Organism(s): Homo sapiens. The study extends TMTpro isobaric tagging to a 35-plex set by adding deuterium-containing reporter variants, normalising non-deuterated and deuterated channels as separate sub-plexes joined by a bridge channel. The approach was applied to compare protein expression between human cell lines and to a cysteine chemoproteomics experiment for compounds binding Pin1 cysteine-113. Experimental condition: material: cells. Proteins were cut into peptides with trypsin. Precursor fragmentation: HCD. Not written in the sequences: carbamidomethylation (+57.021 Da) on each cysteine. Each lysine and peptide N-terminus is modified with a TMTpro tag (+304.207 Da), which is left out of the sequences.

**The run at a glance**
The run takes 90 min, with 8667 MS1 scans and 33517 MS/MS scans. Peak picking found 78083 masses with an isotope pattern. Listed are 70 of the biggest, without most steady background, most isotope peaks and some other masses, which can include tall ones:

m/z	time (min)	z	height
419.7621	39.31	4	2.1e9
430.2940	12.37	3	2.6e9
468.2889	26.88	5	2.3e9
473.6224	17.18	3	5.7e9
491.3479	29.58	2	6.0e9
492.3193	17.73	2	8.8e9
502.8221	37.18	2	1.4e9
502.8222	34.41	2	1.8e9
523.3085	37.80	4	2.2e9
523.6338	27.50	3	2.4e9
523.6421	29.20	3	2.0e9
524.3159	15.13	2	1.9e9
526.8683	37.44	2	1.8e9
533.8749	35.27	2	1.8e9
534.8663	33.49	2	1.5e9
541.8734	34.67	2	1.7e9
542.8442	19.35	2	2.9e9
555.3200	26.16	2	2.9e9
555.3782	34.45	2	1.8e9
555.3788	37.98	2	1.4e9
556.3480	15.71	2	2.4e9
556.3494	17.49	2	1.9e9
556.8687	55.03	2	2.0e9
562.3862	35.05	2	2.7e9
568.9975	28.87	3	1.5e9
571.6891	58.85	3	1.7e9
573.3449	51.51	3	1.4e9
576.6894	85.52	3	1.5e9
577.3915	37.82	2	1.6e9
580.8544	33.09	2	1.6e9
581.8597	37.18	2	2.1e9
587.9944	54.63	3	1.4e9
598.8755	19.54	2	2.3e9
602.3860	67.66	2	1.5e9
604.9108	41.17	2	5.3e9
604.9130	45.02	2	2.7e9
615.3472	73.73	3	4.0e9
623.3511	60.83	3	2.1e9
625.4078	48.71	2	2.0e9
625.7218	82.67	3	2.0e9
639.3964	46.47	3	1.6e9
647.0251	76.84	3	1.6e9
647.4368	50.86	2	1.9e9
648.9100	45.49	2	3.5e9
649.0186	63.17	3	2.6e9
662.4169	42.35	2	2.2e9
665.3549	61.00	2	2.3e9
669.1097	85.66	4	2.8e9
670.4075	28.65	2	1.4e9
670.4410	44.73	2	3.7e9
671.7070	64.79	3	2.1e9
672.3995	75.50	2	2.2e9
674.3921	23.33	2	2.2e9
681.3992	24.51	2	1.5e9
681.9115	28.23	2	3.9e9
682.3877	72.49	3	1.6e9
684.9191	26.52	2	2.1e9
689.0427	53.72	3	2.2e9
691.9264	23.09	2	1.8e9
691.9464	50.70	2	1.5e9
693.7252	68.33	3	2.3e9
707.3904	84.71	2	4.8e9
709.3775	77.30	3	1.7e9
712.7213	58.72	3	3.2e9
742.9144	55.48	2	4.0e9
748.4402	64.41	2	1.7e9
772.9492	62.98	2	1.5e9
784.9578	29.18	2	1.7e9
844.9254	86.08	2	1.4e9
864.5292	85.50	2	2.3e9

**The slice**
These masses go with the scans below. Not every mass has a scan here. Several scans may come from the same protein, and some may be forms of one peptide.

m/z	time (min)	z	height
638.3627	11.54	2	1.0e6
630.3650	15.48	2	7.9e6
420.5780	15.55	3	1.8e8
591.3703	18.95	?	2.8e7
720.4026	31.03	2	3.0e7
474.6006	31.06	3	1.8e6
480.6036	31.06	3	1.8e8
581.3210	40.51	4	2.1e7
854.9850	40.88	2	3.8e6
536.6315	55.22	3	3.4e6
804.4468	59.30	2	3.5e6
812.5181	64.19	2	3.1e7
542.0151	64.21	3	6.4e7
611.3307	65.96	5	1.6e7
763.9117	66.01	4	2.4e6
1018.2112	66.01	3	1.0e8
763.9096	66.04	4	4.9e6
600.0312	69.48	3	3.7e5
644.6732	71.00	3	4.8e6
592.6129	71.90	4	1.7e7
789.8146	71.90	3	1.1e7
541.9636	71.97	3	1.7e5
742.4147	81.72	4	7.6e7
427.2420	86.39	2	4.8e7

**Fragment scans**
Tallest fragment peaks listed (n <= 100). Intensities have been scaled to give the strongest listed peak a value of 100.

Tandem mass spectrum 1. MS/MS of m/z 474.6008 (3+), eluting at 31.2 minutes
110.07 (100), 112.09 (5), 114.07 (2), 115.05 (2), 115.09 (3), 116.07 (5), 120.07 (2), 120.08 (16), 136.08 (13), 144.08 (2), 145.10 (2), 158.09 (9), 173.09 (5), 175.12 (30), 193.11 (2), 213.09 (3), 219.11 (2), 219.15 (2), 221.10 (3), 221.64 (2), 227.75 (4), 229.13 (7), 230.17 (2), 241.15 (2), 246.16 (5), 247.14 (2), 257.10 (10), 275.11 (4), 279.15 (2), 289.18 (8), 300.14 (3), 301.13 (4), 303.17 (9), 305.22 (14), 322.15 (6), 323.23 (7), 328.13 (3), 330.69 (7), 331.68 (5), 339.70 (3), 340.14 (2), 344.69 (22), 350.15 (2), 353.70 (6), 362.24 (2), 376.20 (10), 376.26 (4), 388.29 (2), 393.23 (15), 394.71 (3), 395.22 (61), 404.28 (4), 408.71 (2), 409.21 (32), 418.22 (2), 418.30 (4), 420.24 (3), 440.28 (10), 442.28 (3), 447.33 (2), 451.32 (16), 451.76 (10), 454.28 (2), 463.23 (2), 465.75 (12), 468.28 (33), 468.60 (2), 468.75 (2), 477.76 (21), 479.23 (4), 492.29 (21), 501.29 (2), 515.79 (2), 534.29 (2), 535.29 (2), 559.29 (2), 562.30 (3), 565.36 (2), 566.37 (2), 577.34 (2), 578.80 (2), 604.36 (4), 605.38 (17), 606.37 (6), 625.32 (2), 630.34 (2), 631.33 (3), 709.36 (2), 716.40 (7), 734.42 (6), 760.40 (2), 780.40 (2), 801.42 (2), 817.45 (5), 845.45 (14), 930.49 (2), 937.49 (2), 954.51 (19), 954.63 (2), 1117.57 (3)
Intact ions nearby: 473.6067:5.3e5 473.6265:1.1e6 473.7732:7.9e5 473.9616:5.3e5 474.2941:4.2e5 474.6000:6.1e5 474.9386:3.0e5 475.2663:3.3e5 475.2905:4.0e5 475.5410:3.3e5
Peptide matches:
  YHT(-18.01)EIVFAR (prob. 0.85)
  other (prob. 0.15)
From: Sodium/potassium-transporting ATPase subunit alpha-1 (ATP1A1, P05023)
Interpreted peaks: H immonium = 110.07 | R-NH3 immonium = 112.09 | F immonium = 120.08 | Y immonium = 136.08 | y1-NH3 = 158.09 | y1 = 175.12 | internal HT(-18.01)-CO = 193.11 | internal T(-18.01)E = 213.09 | internal FA = 219.11 | internal VF-CO = 219.15 | internal HT(-18.01) = 221.10 | y2-NH3 = 229.13 | y2 = 246.16 | internal VF = 247.14 | b2++ = 303.17 | whole tag = 305.22 | b3++ = 344.69 | internal HT(-18.01)E = 350.15 | y3-NH3 = 376.20 | y3 = 393.23 | b4++ = 409.21 | a1 = 440.28 | internal HT(-18.01)EI = 463.23 | b5++ = 465.75 | b1 = 468.28 | parent-H2O+++ = 468.60 | y8-H2O++ = 468.75 | y8++ = 477.76 | y4 = 492.29 | a2 = 577.34 | y5 = 605.38 | y6-H2O = 716.40 | y6 = 734.42 | y7 = 817.45 | b5 = 930.49 | y8-NH3 = 937.49 | y8 = 954.51

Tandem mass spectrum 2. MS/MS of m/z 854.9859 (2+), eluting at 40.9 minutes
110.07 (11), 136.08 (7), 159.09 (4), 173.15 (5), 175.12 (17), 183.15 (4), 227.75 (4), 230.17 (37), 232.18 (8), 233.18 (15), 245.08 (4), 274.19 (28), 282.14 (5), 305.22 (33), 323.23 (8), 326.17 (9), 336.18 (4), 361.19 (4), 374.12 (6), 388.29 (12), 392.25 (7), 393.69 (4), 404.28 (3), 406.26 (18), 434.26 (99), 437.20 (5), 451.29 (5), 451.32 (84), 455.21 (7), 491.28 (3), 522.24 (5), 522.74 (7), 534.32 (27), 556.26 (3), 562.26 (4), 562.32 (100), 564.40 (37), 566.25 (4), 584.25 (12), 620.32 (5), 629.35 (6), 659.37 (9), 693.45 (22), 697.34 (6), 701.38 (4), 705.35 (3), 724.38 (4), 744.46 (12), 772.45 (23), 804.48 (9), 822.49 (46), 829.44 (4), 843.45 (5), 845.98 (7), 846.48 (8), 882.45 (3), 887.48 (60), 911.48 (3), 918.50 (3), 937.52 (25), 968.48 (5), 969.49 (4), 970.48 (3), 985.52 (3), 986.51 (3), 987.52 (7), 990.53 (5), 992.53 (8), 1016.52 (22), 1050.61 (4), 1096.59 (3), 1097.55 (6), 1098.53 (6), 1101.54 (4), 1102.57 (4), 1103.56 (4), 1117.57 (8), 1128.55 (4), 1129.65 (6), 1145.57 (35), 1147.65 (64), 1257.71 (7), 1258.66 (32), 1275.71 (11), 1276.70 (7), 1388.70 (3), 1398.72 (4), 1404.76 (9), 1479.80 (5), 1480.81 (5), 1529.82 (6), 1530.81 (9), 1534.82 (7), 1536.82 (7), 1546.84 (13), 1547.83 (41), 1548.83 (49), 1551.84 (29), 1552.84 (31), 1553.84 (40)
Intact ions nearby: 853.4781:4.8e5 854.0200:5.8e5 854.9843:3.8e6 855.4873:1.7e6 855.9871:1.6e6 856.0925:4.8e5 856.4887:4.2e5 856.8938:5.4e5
Peptide matches:
  EQPLDEELK (prob. 0.99)
From: Sodium/potassium-transporting ATPase subunit alpha-1 (ATP1A1, P05023)
Interpreted peaks: internal DE = 245.08 | whole tag = 305.22 | internal PLD = 326.17 | internal DEE = 374.12 | a1 = 406.26 | b1 = 434.26 | y1 = 451.32 | internal PLDE = 455.21 | a2 = 534.32 | b2 = 562.32 | y2 = 564.40 | internal PLDEE = 584.25 | y8-H2O++ = 629.35 | b3 = 659.37 | y3 = 693.45 | internal PLDEEL = 697.34 | a4 = 744.46 | b4 = 772.45 | y4-H2O = 804.48 | y4 = 822.49 | parent-H2O++ = 845.98 | parent-NH3++ = 846.48 | b5 = 887.48 | y5 = 937.52 | b6 = 1016.52 | y6 = 1050.61 | a7 = 1117.57 | b7-NH3 = 1128.55 | y7-H2O = 1129.65 | b7 = 1145.57 | y7 = 1147.65 | y8-H2O = 1257.71 | b8 = 1258.66 | y8 = 1275.71

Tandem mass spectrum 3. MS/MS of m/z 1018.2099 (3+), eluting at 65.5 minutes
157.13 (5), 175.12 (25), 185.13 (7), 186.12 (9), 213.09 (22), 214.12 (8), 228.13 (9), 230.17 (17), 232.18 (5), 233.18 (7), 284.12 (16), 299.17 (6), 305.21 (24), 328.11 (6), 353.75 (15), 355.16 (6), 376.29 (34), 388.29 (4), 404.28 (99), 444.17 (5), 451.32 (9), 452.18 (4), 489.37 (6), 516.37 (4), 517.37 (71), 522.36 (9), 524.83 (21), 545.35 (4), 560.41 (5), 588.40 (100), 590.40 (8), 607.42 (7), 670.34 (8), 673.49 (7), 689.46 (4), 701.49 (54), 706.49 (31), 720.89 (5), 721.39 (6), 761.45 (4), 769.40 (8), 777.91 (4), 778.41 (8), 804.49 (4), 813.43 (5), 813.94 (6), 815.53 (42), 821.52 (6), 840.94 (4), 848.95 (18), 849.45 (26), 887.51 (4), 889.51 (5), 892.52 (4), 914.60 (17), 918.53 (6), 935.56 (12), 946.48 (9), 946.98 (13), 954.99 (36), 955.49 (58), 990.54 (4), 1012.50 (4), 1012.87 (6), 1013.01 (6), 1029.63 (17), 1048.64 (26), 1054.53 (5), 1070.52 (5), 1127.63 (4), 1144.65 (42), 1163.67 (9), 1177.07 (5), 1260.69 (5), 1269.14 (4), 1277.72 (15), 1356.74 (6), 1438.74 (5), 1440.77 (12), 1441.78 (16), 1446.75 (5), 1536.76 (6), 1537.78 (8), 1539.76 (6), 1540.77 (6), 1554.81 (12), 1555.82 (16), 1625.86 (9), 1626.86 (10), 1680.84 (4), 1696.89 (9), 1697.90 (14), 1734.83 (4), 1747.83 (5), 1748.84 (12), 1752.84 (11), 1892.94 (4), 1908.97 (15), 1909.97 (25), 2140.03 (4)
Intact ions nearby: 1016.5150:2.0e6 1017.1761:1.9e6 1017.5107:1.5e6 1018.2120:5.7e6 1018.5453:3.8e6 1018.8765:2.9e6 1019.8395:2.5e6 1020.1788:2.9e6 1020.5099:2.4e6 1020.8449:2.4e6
Peptide matches:
  VIAINVDDPDAANYNDINDVKR (prob. 0.99)
From: Inorganic pyrophosphatase (PPA1, Q15181)
Interpreted peaks: internal IA-CO = 157.13 | y1 = 175.12 | internal IA = 185.13 | internal NV-CO = 186.12 | internal DP = 213.09 | internal NV = 214.12 | internal IN = 228.13 | internal PDA = 284.12 | internal AIN = 299.17 | whole tag = 305.21 | internal DDP = 328.11 | y3++ = 353.75 | internal PDAA = 355.16 | a1 = 376.29 | b1 = 404.28 | internal NVDD = 444.17 | a2 = 489.37 | b2 = 517.37 | y6++ = 524.83 | a3 = 560.41 | b3 = 588.40 | y2 = 607.42 | a4 = 673.49 | y3-NH3 = 689.46 | b4 = 701.49 | y3 = 706.49 | y9++ = 720.89 | y9++ iso1 = 721.39 | internal NDVK = 761.45 | y10-NH3++ = 769.40 | y10++ = 777.91 | y4-NH3 = 804.49 | y11++ = 813.43 | y11++ iso1 = 813.94 | b5 = 815.53 | y4 = 821.52 | y12++ = 848.95 | y12++ iso1 = 849.45 | b6 = 914.60 | y5-NH3 = 918.53 | y5 = 935.56 | y14-NH3++ = 946.48 | y14-NH3++ iso1 = 946.98 | y14++ = 954.99 | y14++ iso1 = 955.49 | y15++ = 1012.50 | y15++ iso1 = 1013.01 | b7 = 1029.63 | y6 = 1048.64 | b8-NH3 = 1127.63 | b8 = 1144.65 | y7 = 1163.67 | y8-NH3 = 1260.69 | y8 = 1277.72 | b10 = 1356.74 | y9 = 1440.77 | y9 iso1 = 1441.78 | y10 = 1554.81 | y10 iso1 = 1555.82 | y11 = 1625.86 | y11 iso1 = 1626.86 | y12 = 1696.89 | y12 iso1 = 1697.90 | y14 = 1908.97 | y14 iso1 = 1909.97

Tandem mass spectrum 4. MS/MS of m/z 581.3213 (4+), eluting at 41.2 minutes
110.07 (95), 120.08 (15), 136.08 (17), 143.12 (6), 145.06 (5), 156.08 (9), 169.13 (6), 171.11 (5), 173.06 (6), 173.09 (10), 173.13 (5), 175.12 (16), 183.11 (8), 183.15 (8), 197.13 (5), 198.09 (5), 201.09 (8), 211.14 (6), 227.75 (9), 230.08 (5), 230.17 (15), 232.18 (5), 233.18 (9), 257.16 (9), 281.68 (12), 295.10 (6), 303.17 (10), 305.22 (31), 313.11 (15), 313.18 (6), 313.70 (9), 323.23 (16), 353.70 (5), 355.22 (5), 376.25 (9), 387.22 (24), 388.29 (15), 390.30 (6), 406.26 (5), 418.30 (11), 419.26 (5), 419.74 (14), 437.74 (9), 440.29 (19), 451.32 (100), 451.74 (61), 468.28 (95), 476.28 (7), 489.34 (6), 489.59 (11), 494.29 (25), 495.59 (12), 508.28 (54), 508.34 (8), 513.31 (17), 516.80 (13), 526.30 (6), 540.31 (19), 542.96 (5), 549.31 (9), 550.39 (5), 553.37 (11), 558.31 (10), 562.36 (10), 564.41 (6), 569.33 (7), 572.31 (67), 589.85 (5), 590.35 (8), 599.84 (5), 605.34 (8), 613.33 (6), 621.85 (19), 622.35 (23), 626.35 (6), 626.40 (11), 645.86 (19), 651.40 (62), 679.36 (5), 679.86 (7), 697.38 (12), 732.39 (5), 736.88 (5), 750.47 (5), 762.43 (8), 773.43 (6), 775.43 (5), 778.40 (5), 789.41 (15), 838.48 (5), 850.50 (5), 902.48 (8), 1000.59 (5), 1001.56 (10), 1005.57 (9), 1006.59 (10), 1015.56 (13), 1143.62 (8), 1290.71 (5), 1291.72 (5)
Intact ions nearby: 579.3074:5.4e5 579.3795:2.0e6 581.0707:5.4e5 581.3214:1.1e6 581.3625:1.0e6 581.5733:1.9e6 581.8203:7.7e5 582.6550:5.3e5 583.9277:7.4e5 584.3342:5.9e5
Peptide matches:
  AHLM(+15.99)EIQVN(+0.98)GGTVAEK (prob. 0.95)
From: Large ribosomal subunit protein uL3 (RPL3, P39023)
Interpreted peaks: H immonium = 110.07 | internal VA-CO = 143.12 | internal N(+0.98)G-CO = 145.06 | internal VA = 171.11 | internal N(+0.98)G = 173.06 | internal AE-CO = 173.09 | internal AE = 201.09 | internal N(+0.98)GG = 230.08 | b2++ = 257.16 | y2-H2O++ = 281.68 | whole tag = 305.22 | b3++ = 313.70 | b1 = 376.25 | b4++ = 387.22 | y1 = 451.32 | b5++ = 451.74 | b6++ = 508.28 | b2 = 513.31 | y2-H2O = 562.36 | b7++ = 572.31 | b8-NH3++ = 613.33 | b8++ = 621.85 | b8++ iso1 = 622.35 | b3 = 626.40 | y3 = 651.40 | b9++ = 679.36 | b9++ iso1 = 679.86 | y4 = 750.47 | b4 = 773.43 | y12++ = 775.43 | b12-NH3++ = 778.40 | b5-CH4SO = 838.48 | b5 = 902.48 | b6 = 1015.56 | b7 = 1143.62

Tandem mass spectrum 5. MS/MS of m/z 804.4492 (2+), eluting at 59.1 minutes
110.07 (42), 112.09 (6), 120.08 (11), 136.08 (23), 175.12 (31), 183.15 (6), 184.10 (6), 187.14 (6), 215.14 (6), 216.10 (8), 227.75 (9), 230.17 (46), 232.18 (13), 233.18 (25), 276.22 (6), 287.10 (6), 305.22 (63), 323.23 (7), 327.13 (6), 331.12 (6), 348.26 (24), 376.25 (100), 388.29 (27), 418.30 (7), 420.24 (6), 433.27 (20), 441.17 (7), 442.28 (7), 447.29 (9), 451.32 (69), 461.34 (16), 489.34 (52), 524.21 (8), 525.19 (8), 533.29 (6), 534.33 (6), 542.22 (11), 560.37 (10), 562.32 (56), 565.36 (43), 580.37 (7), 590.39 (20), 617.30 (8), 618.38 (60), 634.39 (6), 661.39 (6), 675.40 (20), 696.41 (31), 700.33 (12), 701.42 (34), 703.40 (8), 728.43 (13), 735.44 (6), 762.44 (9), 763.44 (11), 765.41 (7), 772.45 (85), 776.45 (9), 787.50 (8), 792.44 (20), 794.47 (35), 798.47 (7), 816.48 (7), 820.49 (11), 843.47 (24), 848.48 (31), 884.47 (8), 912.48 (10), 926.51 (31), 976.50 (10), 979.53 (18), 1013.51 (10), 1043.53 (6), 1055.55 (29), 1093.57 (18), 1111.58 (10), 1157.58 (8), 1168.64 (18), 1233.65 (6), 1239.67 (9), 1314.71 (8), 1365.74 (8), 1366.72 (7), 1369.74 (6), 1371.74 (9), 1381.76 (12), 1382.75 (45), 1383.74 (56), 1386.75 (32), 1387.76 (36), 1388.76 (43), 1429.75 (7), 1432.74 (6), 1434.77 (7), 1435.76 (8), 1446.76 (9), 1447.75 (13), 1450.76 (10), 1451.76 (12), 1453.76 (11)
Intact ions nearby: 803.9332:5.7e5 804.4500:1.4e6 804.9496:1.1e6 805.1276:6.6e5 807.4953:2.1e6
Peptide matches:
  AIEM(+15.99)FMNK (prob. 0.90)
From: Bystin (BYSL, Q13895)
Interpreted peaks: F immonium = 120.08 | whole tag = 305.22 | a1 = 348.26 | b1 = 376.25 | y1 = 451.32 | a2 = 461.34 | b2 = 489.34 | y2 = 565.36 | a3 = 590.39 | b3 = 618.38 | y3 = 696.41 | b4-CH4SO = 701.42 | b4 = 765.41 | parent-CH4SO++ = 772.45 | y4 = 843.47 | b5-CH4SO = 848.48 | b5 = 912.48 | y5-CH4SO = 926.51 | b6-CH4SO = 979.53 | b6 = 1043.53 | y6-CH4SO = 1055.55 | b7-CH4SO = 1093.57 | b7 = 1157.58 | y7-CH4SO = 1168.64

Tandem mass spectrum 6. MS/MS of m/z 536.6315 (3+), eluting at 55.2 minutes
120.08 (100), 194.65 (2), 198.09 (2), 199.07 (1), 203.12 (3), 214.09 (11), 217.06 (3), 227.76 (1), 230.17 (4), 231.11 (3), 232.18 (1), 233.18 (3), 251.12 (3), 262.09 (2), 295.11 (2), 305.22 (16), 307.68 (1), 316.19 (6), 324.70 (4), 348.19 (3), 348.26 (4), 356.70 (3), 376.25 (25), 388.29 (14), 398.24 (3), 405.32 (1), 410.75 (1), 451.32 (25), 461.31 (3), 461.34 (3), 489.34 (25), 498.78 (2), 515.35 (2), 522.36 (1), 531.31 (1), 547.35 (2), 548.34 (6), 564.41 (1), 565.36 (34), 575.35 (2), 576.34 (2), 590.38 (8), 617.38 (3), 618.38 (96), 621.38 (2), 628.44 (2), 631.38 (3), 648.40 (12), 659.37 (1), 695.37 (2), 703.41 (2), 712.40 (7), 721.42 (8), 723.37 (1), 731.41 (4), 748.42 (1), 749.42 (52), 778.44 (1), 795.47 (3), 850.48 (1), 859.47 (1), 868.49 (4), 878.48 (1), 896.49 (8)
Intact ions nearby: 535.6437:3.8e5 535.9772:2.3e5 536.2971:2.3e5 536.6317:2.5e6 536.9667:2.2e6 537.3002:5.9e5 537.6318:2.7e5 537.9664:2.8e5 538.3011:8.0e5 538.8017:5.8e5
Same neutral mass as scan 5, at another charge, but 4 min earlier. A modification may sit on another residue here, which would move the fragments between the two sites. Shared peaks include that scan's b1, b2, b3, y1 and y2.
Peptide matches:
  AIEMFM(+15.99)NK (prob. 0.99)
From: Bystin (BYSL, Q13895)
Interpreted peaks: F immonium = 120.08 | internal M(+15.99)N = 262.09 | internal FM(+15.99) = 295.11 | whole tag = 305.22 | y3-CH4SO++ = 324.70 | y3-NH3++ = 348.19 | a1 = 348.26 | y3++ = 356.70 | b1 = 376.25 | y1 = 451.32 | a2 = 461.34 | b2 = 489.34 | y2-H2O = 547.35 | y2-NH3 = 548.34 | y2 = 565.36 | a3 = 590.38 | b3 = 618.38 | y3-CH4SO = 648.40 | y3-NH3 = 695.37 | y3 = 712.40 | a4 = 721.42 | b4-H2O = 731.41 | b4 = 749.42 | y4-CH4SO = 795.47 | y4 = 859.47 | a5 = 868.49 | b5-H2O = 878.48 | b5 = 896.49

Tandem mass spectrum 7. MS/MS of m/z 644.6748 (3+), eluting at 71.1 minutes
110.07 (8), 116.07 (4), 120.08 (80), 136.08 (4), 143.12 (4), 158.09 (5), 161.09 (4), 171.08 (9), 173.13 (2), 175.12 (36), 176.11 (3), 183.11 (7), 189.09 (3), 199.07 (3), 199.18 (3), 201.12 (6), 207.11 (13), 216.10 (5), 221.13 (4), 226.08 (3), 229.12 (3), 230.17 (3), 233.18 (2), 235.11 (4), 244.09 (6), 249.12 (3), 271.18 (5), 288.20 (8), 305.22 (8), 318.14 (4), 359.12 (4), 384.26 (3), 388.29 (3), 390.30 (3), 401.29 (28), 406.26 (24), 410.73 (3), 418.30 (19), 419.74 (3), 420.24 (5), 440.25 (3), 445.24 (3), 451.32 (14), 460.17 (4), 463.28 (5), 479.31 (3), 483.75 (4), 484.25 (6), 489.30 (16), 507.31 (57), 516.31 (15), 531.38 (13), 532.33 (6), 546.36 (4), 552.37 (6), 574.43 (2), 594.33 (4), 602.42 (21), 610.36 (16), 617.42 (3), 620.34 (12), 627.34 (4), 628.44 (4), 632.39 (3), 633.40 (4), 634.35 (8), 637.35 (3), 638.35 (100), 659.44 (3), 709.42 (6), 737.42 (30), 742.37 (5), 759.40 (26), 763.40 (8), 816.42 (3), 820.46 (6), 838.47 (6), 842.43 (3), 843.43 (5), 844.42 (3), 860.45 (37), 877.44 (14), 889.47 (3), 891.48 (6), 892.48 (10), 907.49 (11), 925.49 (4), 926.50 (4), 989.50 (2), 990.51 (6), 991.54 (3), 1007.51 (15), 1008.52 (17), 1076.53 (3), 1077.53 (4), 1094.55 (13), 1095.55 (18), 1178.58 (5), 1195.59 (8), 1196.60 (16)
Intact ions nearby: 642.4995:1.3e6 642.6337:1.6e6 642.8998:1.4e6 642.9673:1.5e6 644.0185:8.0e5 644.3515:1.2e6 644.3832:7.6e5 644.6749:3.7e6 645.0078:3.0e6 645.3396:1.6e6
Peptide matches:
  TTMVTSFTNEDLLR (prob. 0.99)
From: Chondroitin sulfate proteoglycan 4 (CSPG4, Q6UVK1)
Interpreted peaks: F immonium = 120.08 | y1-NH3 = 158.09 | internal TS-CO = 161.09 | internal TS-H2O = 171.08 | internal VT-CO = 173.13 | y1 = 175.12 | internal VT-H2O = 183.11 | internal TS = 189.09 | internal VT = 201.12 | internal SF-CO = 207.11 | internal TN = 216.10 | internal FT-CO = 221.13 | internal NE-H2O = 226.08 | internal DL = 229.12 | internal SF = 235.11 | internal NE = 244.09 | internal FT = 249.12 | y2-NH3 = 271.18 | y2 = 288.20 | whole tag = 305.22 | internal NED = 359.12 | y3-NH3 = 384.26 | y3 = 401.29 | b1 = 406.26 | internal TNED = 460.17 | a2 = 479.31 | b2-H2O = 489.30 | b2 = 507.31 | y4 = 516.31 | a3 = 610.36 | b3-H2O = 620.34 | y5-H2O = 627.34 | b3 = 638.35 | a4 = 709.42 | b4 = 737.42 | y6-NH3 = 742.37 | y6 = 759.40 | b5-H2O = 820.46 | b5 = 838.47 | y7-H2O = 842.43 | y7-NH3 = 843.43 | y7 = 860.45 | b6-H2O = 907.49 | b6 = 925.49 | b6 iso1 = 926.50 | y8-H2O = 989.50 | y8 = 1007.51 | y8 iso1 = 1008.52 | y9-H2O = 1076.53 | y9-NH3 = 1077.53 | y9 = 1094.55 | y10 = 1195.59

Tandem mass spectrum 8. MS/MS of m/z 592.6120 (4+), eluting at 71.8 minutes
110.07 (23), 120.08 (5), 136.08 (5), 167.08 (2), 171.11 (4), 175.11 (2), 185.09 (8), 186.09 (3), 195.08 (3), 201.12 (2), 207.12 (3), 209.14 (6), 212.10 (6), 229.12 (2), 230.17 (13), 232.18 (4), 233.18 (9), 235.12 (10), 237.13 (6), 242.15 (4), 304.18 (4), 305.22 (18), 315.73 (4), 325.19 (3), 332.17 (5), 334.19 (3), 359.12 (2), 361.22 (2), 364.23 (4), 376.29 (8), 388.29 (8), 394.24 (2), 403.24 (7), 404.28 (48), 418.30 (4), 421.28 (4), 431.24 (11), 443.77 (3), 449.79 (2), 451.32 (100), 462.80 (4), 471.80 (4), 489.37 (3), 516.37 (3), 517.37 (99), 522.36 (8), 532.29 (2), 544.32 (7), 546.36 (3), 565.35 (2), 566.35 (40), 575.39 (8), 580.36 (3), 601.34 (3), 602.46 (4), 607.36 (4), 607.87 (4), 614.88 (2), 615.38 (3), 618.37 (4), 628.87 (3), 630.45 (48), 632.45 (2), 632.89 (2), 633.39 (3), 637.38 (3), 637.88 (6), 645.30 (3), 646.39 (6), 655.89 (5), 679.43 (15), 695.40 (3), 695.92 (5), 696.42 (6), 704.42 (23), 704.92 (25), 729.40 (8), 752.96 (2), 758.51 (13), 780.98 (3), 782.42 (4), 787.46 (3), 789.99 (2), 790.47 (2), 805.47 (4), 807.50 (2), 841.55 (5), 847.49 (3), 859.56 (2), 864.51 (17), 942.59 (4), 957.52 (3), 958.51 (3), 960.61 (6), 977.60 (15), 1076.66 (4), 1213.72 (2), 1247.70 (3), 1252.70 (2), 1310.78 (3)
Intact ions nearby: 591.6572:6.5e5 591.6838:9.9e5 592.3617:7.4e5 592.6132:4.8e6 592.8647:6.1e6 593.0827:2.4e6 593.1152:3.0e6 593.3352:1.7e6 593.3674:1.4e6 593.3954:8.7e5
Peptide matches:
  VLLQTTPPHVIGQLDK (prob. 0.99)
From: Zinc transporter 6 (SLC30A6, Q6NXT4)
Interpreted peaks: H immonium = 110.07 | internal IG = 171.11 | internal GQ = 186.09 | internal LD-CO = 201.12 | internal PH-CO = 207.12 | internal HV-CO = 209.14 | internal LD = 229.12 | internal PH = 235.12 | internal HV = 237.13 | internal LQ = 242.15 | whole tag = 305.22 | internal PPH = 332.17 | internal PHV = 334.19 | a1 = 376.29 | b1 = 404.28 | internal PPHV = 431.24 | y1 = 451.32 | a2 = 489.37 | b2 = 517.37 | internal PPHVI = 544.32 | y2 = 566.35 | a3 = 602.46 | y8++ = 607.36 | y8++ iso1 = 607.87 | b3 = 630.45 | b9-H2O++ = 637.38 | b9++ = 646.39 | y9++ = 655.89 | y3 = 679.43 | y10++ = 704.42 | y10++ iso1 = 704.92 | b4 = 758.51 | b12++ = 780.98 | y4-NH3 = 790.47 | y12++ = 805.47 | y4 = 807.50 | b5-H2O = 841.55 | y5-NH3 = 847.49 | b5 = 859.56 | y5 = 864.51 | b6-H2O = 942.59 | b6 = 960.61 | y6 = 977.60 | y7 = 1076.66 | y8 = 1213.72 | y9 = 1310.78

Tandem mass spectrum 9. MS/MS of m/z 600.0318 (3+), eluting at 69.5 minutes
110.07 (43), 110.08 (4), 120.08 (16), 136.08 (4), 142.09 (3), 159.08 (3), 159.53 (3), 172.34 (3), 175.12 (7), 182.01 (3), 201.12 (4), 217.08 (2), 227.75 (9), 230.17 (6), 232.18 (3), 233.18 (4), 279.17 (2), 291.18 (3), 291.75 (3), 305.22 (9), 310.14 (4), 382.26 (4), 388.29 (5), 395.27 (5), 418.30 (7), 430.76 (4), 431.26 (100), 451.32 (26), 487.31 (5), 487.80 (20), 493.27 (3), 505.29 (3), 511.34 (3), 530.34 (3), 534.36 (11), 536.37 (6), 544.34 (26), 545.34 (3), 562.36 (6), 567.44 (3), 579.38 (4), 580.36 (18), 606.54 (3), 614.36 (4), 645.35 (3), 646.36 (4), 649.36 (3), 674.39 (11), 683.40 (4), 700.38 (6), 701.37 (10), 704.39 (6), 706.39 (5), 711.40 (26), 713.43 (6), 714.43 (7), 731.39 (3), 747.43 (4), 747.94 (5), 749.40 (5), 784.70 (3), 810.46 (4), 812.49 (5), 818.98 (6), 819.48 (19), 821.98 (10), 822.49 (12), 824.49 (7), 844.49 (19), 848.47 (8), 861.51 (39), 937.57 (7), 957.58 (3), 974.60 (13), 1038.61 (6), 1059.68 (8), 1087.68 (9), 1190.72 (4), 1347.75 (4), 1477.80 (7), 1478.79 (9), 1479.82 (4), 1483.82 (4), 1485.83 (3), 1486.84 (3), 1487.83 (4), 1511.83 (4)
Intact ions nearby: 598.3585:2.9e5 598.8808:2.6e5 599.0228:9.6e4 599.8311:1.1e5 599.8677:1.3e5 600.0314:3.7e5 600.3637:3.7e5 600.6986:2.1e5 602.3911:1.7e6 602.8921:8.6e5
Peptide matches:
  RTLADIIMEK (prob. 0.99)
From: Bystin (BYSL, Q13895)
Interpreted peaks: whole tag = 305.22 | b5++ = 431.26 | y1 = 451.32 | b6++ = 487.80 | b7++ = 544.34 | b2-NH3 = 545.34 | y2-H2O = 562.36 | y2 = 580.36 | b9++ = 674.39 | y3 = 711.40 | y4 = 824.49 | b5-NH3 = 844.49 | b5 = 861.51 | y5 = 937.57 | b6-NH3 = 957.58 | b6 = 974.60 | a7 = 1059.68 | b7 = 1087.68

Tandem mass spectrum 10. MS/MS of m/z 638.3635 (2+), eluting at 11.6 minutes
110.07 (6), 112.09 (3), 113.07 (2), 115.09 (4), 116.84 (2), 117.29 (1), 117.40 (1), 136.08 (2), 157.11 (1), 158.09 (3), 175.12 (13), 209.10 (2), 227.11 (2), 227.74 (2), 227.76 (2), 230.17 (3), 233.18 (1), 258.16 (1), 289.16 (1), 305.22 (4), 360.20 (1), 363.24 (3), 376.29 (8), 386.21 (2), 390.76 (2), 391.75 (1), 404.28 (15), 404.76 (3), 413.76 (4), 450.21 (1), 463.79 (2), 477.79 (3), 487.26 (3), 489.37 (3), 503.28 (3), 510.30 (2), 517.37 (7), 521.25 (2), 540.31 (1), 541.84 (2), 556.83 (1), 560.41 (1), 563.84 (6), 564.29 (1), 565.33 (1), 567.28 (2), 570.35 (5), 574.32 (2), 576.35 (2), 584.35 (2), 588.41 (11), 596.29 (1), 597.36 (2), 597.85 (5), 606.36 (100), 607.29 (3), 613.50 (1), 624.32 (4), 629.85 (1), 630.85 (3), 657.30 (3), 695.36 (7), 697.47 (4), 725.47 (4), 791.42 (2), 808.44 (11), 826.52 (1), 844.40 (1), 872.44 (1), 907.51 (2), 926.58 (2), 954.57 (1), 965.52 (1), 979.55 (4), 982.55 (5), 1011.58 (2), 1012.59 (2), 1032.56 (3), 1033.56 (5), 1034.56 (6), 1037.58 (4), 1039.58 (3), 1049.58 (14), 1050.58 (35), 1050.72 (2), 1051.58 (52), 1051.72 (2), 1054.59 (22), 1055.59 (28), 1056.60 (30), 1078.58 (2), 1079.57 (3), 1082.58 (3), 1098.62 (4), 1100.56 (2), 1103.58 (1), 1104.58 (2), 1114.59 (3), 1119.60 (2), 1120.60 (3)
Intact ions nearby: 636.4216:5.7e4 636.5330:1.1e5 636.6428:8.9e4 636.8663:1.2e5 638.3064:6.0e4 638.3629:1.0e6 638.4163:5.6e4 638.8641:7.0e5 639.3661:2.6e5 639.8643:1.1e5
Peptide matches:
  VIAHTQM(+15.99)R (prob. 0.99)
From: Large ribosomal subunit protein uL3 (RPL3, P39023)
Interpreted peaks: H immonium = 110.07 | R-NH3 immonium = 112.09 | y1-H2O = 157.11 | y1-NH3 = 158.09 | y1 = 175.12 | y2-CH4SO = 258.16 | whole tag = 305.22 | b4++ = 363.24 | a1 = 376.29 | y3-CH4SO = 386.21 | b1 = 404.28 | b5-H2O++ = 404.76 | b5++ = 413.76 | y3 = 450.21 | b6++ = 477.79 | y4-CH4SO = 487.26 | a2 = 489.37 | b2 = 517.37 | a3 = 560.41 | b3 = 588.41 | parent-CH4SO++ = 606.36 | y5-CH4SO = 624.32 | parent-NH3++ = 629.85 | y6-CH4SO = 695.36 | a4 = 697.47 | b4 = 725.47 | y7-CH4SO = 808.44 | b5 = 826.52 | y7 = 872.44 | a6 = 926.58 | b6 = 954.57

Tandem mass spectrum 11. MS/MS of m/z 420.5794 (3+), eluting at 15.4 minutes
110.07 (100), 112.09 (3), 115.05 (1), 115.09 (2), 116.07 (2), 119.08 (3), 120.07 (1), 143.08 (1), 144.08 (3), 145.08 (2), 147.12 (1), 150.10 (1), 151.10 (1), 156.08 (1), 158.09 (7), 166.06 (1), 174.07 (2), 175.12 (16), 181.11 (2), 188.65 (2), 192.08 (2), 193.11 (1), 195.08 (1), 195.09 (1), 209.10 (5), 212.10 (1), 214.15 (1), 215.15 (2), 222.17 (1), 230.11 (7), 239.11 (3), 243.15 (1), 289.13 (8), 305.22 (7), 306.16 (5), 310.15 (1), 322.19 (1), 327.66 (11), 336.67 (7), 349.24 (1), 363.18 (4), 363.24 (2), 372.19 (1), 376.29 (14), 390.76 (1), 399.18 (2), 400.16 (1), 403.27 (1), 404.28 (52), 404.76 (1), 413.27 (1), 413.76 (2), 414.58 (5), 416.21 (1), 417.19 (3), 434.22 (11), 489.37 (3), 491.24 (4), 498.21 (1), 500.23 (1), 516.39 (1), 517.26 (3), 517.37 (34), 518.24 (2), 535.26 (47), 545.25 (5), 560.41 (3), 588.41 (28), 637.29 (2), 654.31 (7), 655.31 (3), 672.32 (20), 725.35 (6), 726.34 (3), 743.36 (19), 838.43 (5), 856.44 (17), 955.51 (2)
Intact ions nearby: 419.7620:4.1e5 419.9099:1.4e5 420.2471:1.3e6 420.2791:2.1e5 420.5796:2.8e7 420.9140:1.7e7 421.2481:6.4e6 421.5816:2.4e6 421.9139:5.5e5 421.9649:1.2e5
Against scan 10, this peptide measures about 16.00 Da lighter. Shared peaks include that scan's b1, b2, b3, b4++, b5++ and y1. Shifted by that mass: that scan's y3 to 434.22, y7 to 856.44.
Peptide matches:
  VIAHTQMR (prob. 0.99)
From: Large ribosomal subunit protein uL3 (RPL3, P39023)
Interpreted peaks: H immonium = 110.07 | R-NH3 immonium = 112.09 | y1-NH3 = 158.09 | y1 = 175.12 | internal AH-CO = 181.11 | internal AH = 209.10 | internal TQ-H2O = 212.10 | internal TQ = 230.11 | internal HT = 239.11 | y2-NH3 = 289.13 | whole tag = 305.22 | y2 = 306.16 | internal AHT = 310.15 | internal IAH = 322.19 | y5-H2O++ = 327.66 | y5++ = 336.67 | y6-H2O++ = 363.18 | b4++ = 363.24 | y6++ = 372.19 | a1 = 376.29 | b1 = 404.28 | b5-H2O++ = 404.76 | b5++ = 413.76 | parent-H2O+++ = 414.58 | y3-H2O = 416.21 | y3-NH3 = 417.19 | y3 = 434.22 | a2 = 489.37 | internal HTQM = 498.21 | y4-H2O = 517.26 | b2 = 517.37 | y4-NH3 = 518.24 | y4 = 535.26 | a3 = 560.41 | b3 = 588.41 | y5-H2O = 654.31 | y5-NH3 = 655.31 | y5 = 672.32 | y6-H2O = 725.35 | y6-NH3 = 726.34 | y6 = 743.36 | y7-H2O = 838.43 | y7 = 856.44

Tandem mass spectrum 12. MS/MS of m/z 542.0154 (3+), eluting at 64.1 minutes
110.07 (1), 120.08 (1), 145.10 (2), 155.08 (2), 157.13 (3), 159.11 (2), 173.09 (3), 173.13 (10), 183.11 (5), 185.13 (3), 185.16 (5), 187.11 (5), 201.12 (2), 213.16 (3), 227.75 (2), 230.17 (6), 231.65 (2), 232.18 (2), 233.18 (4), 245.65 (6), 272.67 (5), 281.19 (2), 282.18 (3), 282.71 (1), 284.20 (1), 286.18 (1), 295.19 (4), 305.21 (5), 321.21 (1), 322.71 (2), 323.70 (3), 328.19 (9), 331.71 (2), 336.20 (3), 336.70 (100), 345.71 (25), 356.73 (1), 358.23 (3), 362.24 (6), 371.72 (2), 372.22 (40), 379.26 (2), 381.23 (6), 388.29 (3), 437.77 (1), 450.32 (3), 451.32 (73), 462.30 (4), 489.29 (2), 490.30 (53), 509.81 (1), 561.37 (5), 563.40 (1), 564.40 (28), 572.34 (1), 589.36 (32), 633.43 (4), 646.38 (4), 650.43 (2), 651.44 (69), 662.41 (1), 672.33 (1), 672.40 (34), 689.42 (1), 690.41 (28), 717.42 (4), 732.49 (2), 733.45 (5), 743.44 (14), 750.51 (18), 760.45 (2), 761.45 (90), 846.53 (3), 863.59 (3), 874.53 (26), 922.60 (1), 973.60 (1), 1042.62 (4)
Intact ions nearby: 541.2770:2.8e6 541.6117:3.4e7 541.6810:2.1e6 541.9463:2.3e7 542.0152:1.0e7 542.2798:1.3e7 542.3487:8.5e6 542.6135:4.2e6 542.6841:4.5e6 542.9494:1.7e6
Peptide matches:
  GQVTALVSLK (prob. 0.99)
From: Isoform 2 of BRCA2 and CDKN1A-interacting protein (BCCIP, Q9P287-2)
Interpreted peaks: internal TA-CO = 145.10 | internal TA-H2O = 155.08 | internal AL-CO = 157.13 | internal VS-CO = 159.11 | internal TA = 173.09 | internal VT-CO = 173.13 | internal VT-H2O = 183.11 | internal AL = 185.13 | internal LV-CO = 185.16 | internal VS = 187.11 | internal VT = 201.12 | internal LV = 213.16 | y2++ = 282.71 | internal ALV = 284.20 | internal TAL = 286.18 | whole tag = 305.21 | b1 = 362.24 | y1 = 451.32 | a2 = 462.30 | b2 = 490.30 | a3 = 561.37 | y2 = 564.40 | b3-NH3 = 572.34 | b3 = 589.36 | y3-H2O = 633.43 | y3 = 651.44 | a4 = 662.41 | b4-H2O = 672.40 | b4 = 690.41 | y4-H2O = 732.49 | a5 = 733.45 | b5-H2O = 743.44 | y4 = 750.51 | b5 = 761.45 | a6 = 846.53 | y5 = 863.59 | b6 = 874.53 | b7 = 973.60 | b8-H2O = 1042.62

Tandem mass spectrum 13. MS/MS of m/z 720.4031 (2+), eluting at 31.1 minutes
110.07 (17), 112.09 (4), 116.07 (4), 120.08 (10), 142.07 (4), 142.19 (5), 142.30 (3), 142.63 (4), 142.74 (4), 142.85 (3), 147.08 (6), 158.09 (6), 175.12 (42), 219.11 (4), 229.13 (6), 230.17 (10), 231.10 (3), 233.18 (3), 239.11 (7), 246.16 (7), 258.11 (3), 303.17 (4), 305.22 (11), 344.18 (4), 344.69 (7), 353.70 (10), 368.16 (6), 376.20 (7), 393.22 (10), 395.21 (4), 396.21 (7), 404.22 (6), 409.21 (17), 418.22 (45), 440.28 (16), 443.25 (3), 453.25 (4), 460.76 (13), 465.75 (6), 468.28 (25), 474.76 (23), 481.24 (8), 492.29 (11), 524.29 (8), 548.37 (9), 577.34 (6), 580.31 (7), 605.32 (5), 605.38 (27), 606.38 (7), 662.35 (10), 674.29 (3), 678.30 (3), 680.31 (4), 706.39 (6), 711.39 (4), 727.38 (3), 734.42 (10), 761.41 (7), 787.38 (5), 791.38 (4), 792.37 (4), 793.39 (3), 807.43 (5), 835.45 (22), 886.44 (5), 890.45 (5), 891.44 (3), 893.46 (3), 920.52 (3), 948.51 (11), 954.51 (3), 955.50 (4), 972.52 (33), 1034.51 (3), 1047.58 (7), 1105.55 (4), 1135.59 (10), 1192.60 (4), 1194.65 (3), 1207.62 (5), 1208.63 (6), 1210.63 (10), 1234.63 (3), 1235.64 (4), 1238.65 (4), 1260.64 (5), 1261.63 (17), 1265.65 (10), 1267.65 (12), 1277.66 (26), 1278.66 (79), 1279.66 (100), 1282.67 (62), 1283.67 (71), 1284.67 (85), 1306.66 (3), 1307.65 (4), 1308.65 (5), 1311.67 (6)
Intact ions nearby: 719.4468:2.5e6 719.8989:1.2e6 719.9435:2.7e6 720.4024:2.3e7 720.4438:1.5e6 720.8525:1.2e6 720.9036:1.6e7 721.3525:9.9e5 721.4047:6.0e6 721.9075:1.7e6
Against scan 1, the neutral mass is about 18.01 Da heavier. The peaks in common include scan 1's b1, y1, y2, y3, y4, y5 and y6. Moved by the same mass, divided by the ion's charge: that scan's b4++ to 418.22, b5 to 948.51, b5++ to 474.76, y8 to 972.52.
Peptide matches:
  YHTEIVFAR (prob. 0.99)
From: Sodium/potassium-transporting ATPase subunit alpha-1 (ATP1A1, P05023)
Interpreted peaks: H immonium = 110.07 | R-NH3 immonium = 112.09 | F immonium = 120.08 | y1-NH3 = 158.09 | y1 = 175.12 | y2-NH3 = 229.13 | y2 = 246.16 | whole tag = 305.22 | internal TEI = 344.18 | internal HTE = 368.16 | y3-NH3 = 376.20 | y3 = 393.22 | b4-H2O++ = 409.21 | b4++ = 418.22 | a1 = 440.28 | internal TEIV = 443.25 | b5-H2O++ = 465.75 | b1 = 468.28 | b5++ = 474.76 | internal HTEI = 481.24 | y4 = 492.29 | b6++ = 524.29 | a2 = 577.34 | y5 = 605.38 | b3 = 706.39 | parent-H2O++ = 711.39 | y6 = 734.42 | b5 = 948.51 | y8-H2O = 954.51 | y8-NH3 = 955.50 | y8 = 972.52 | b6 = 1047.58 | b7 = 1194.65

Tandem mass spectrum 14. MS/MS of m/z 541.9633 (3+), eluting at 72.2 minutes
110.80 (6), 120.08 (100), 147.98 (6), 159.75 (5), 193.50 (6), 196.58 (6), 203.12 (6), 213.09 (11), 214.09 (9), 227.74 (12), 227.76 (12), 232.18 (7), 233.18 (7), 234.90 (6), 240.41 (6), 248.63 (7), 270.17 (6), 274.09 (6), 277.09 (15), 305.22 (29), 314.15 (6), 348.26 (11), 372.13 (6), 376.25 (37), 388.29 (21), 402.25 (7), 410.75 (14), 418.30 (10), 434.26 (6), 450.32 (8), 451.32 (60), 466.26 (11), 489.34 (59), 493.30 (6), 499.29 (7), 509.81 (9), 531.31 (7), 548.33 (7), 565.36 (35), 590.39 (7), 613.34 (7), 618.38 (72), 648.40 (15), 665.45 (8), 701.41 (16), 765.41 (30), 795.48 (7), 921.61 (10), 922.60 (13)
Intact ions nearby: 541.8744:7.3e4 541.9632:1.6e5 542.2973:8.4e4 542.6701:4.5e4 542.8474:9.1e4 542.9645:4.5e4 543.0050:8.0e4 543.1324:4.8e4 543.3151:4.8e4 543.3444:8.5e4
Against scan 5, this peptide measures about 15.98 Da heavier. Shared peaks include that scan's b1, b2, b3, b4, y1 and y2.
Peptide matches:
  AIEM(+15.99)FM(+15.99)NK (prob. 0.99)
From: Bystin (BYSL, Q13895)
Interpreted peaks: F immonium = 120.08 | internal EM(+15.99) = 277.09 | whole tag = 305.22 | a1 = 348.26 | b1 = 376.25 | y1 = 451.32 | b2 = 489.34 | y2-NH3 = 548.33 | y2 = 565.36 | b3 = 618.38 | y3-CH4SO = 648.40 | b4-CH4SO = 701.41 | b4 = 765.41

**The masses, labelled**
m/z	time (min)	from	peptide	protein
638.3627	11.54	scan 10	VIAHTQM(+15.99)R	RPL3
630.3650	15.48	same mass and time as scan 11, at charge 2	VIAHTQMR	RPL3
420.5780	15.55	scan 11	VIAHTQMR	RPL3
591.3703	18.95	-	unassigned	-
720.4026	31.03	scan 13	YHTEIVFAR	ATP1A1
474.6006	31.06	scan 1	YHT(-18.01)EIVFAR	ATP1A1
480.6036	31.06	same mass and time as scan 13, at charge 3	YHTEIVFAR	ATP1A1
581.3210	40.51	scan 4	AHLM(+15.99)EIQVN(+0.98)GGTVAEK	RPL3
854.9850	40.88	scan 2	EQPLDEELK	ATP1A1
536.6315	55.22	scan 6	AIEMFM(+15.99)NK	BYSL
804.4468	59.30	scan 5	AIEM(+15.99)FMNK	BYSL
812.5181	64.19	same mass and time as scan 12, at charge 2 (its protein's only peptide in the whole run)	GQVTALVSLK	BCCIP (rests on one peptide)
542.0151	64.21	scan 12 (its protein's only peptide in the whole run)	GQVTALVSLK	BCCIP (rests on one peptide)
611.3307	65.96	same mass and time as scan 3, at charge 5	VIAINVDDPDAANYNDINDVKR	PPA1
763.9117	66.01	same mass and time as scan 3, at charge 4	VIAINVDDPDAANYNDINDVKR	PPA1
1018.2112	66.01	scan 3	VIAINVDDPDAANYNDINDVKR	PPA1
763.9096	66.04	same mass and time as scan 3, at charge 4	VIAINVDDPDAANYNDINDVKR	PPA1
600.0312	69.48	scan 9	RTLADIIMEK	BYSL
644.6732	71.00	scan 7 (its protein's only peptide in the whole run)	TTMVTSFTNEDLLR	CSPG4 (rests on one peptide)
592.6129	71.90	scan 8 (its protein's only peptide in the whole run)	VLLQTTPPHVIGQLDK	SLC30A6 (rests on one peptide)
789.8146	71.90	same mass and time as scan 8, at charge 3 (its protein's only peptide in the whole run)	VLLQTTPPHVIGQLDK	SLC30A6 (rests on one peptide)
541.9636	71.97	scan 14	AIEM(+15.99)FM(+15.99)NK	BYSL
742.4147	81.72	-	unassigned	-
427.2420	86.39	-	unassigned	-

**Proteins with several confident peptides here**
- Scans 1, 2 and 13: 2 peptides of Sodium/potassium-transporting ATPase subunit alpha-1 (ATP1A1, P05023). These scans cover residues 527-535 and 684-692 of its 1023 residues.
- Scans 4, 10 and 11: 2 peptides of Large ribosomal subunit protein uL3 (RPL3, P39023). These scans cover residues 162-169 and 178-193 of its 403 residues.
- Scans 5, 6, 9 and 14: 2 peptides of Bystin (BYSL, Q13895). These scans cover residues 132-139 and 145-154 of its 437 residues.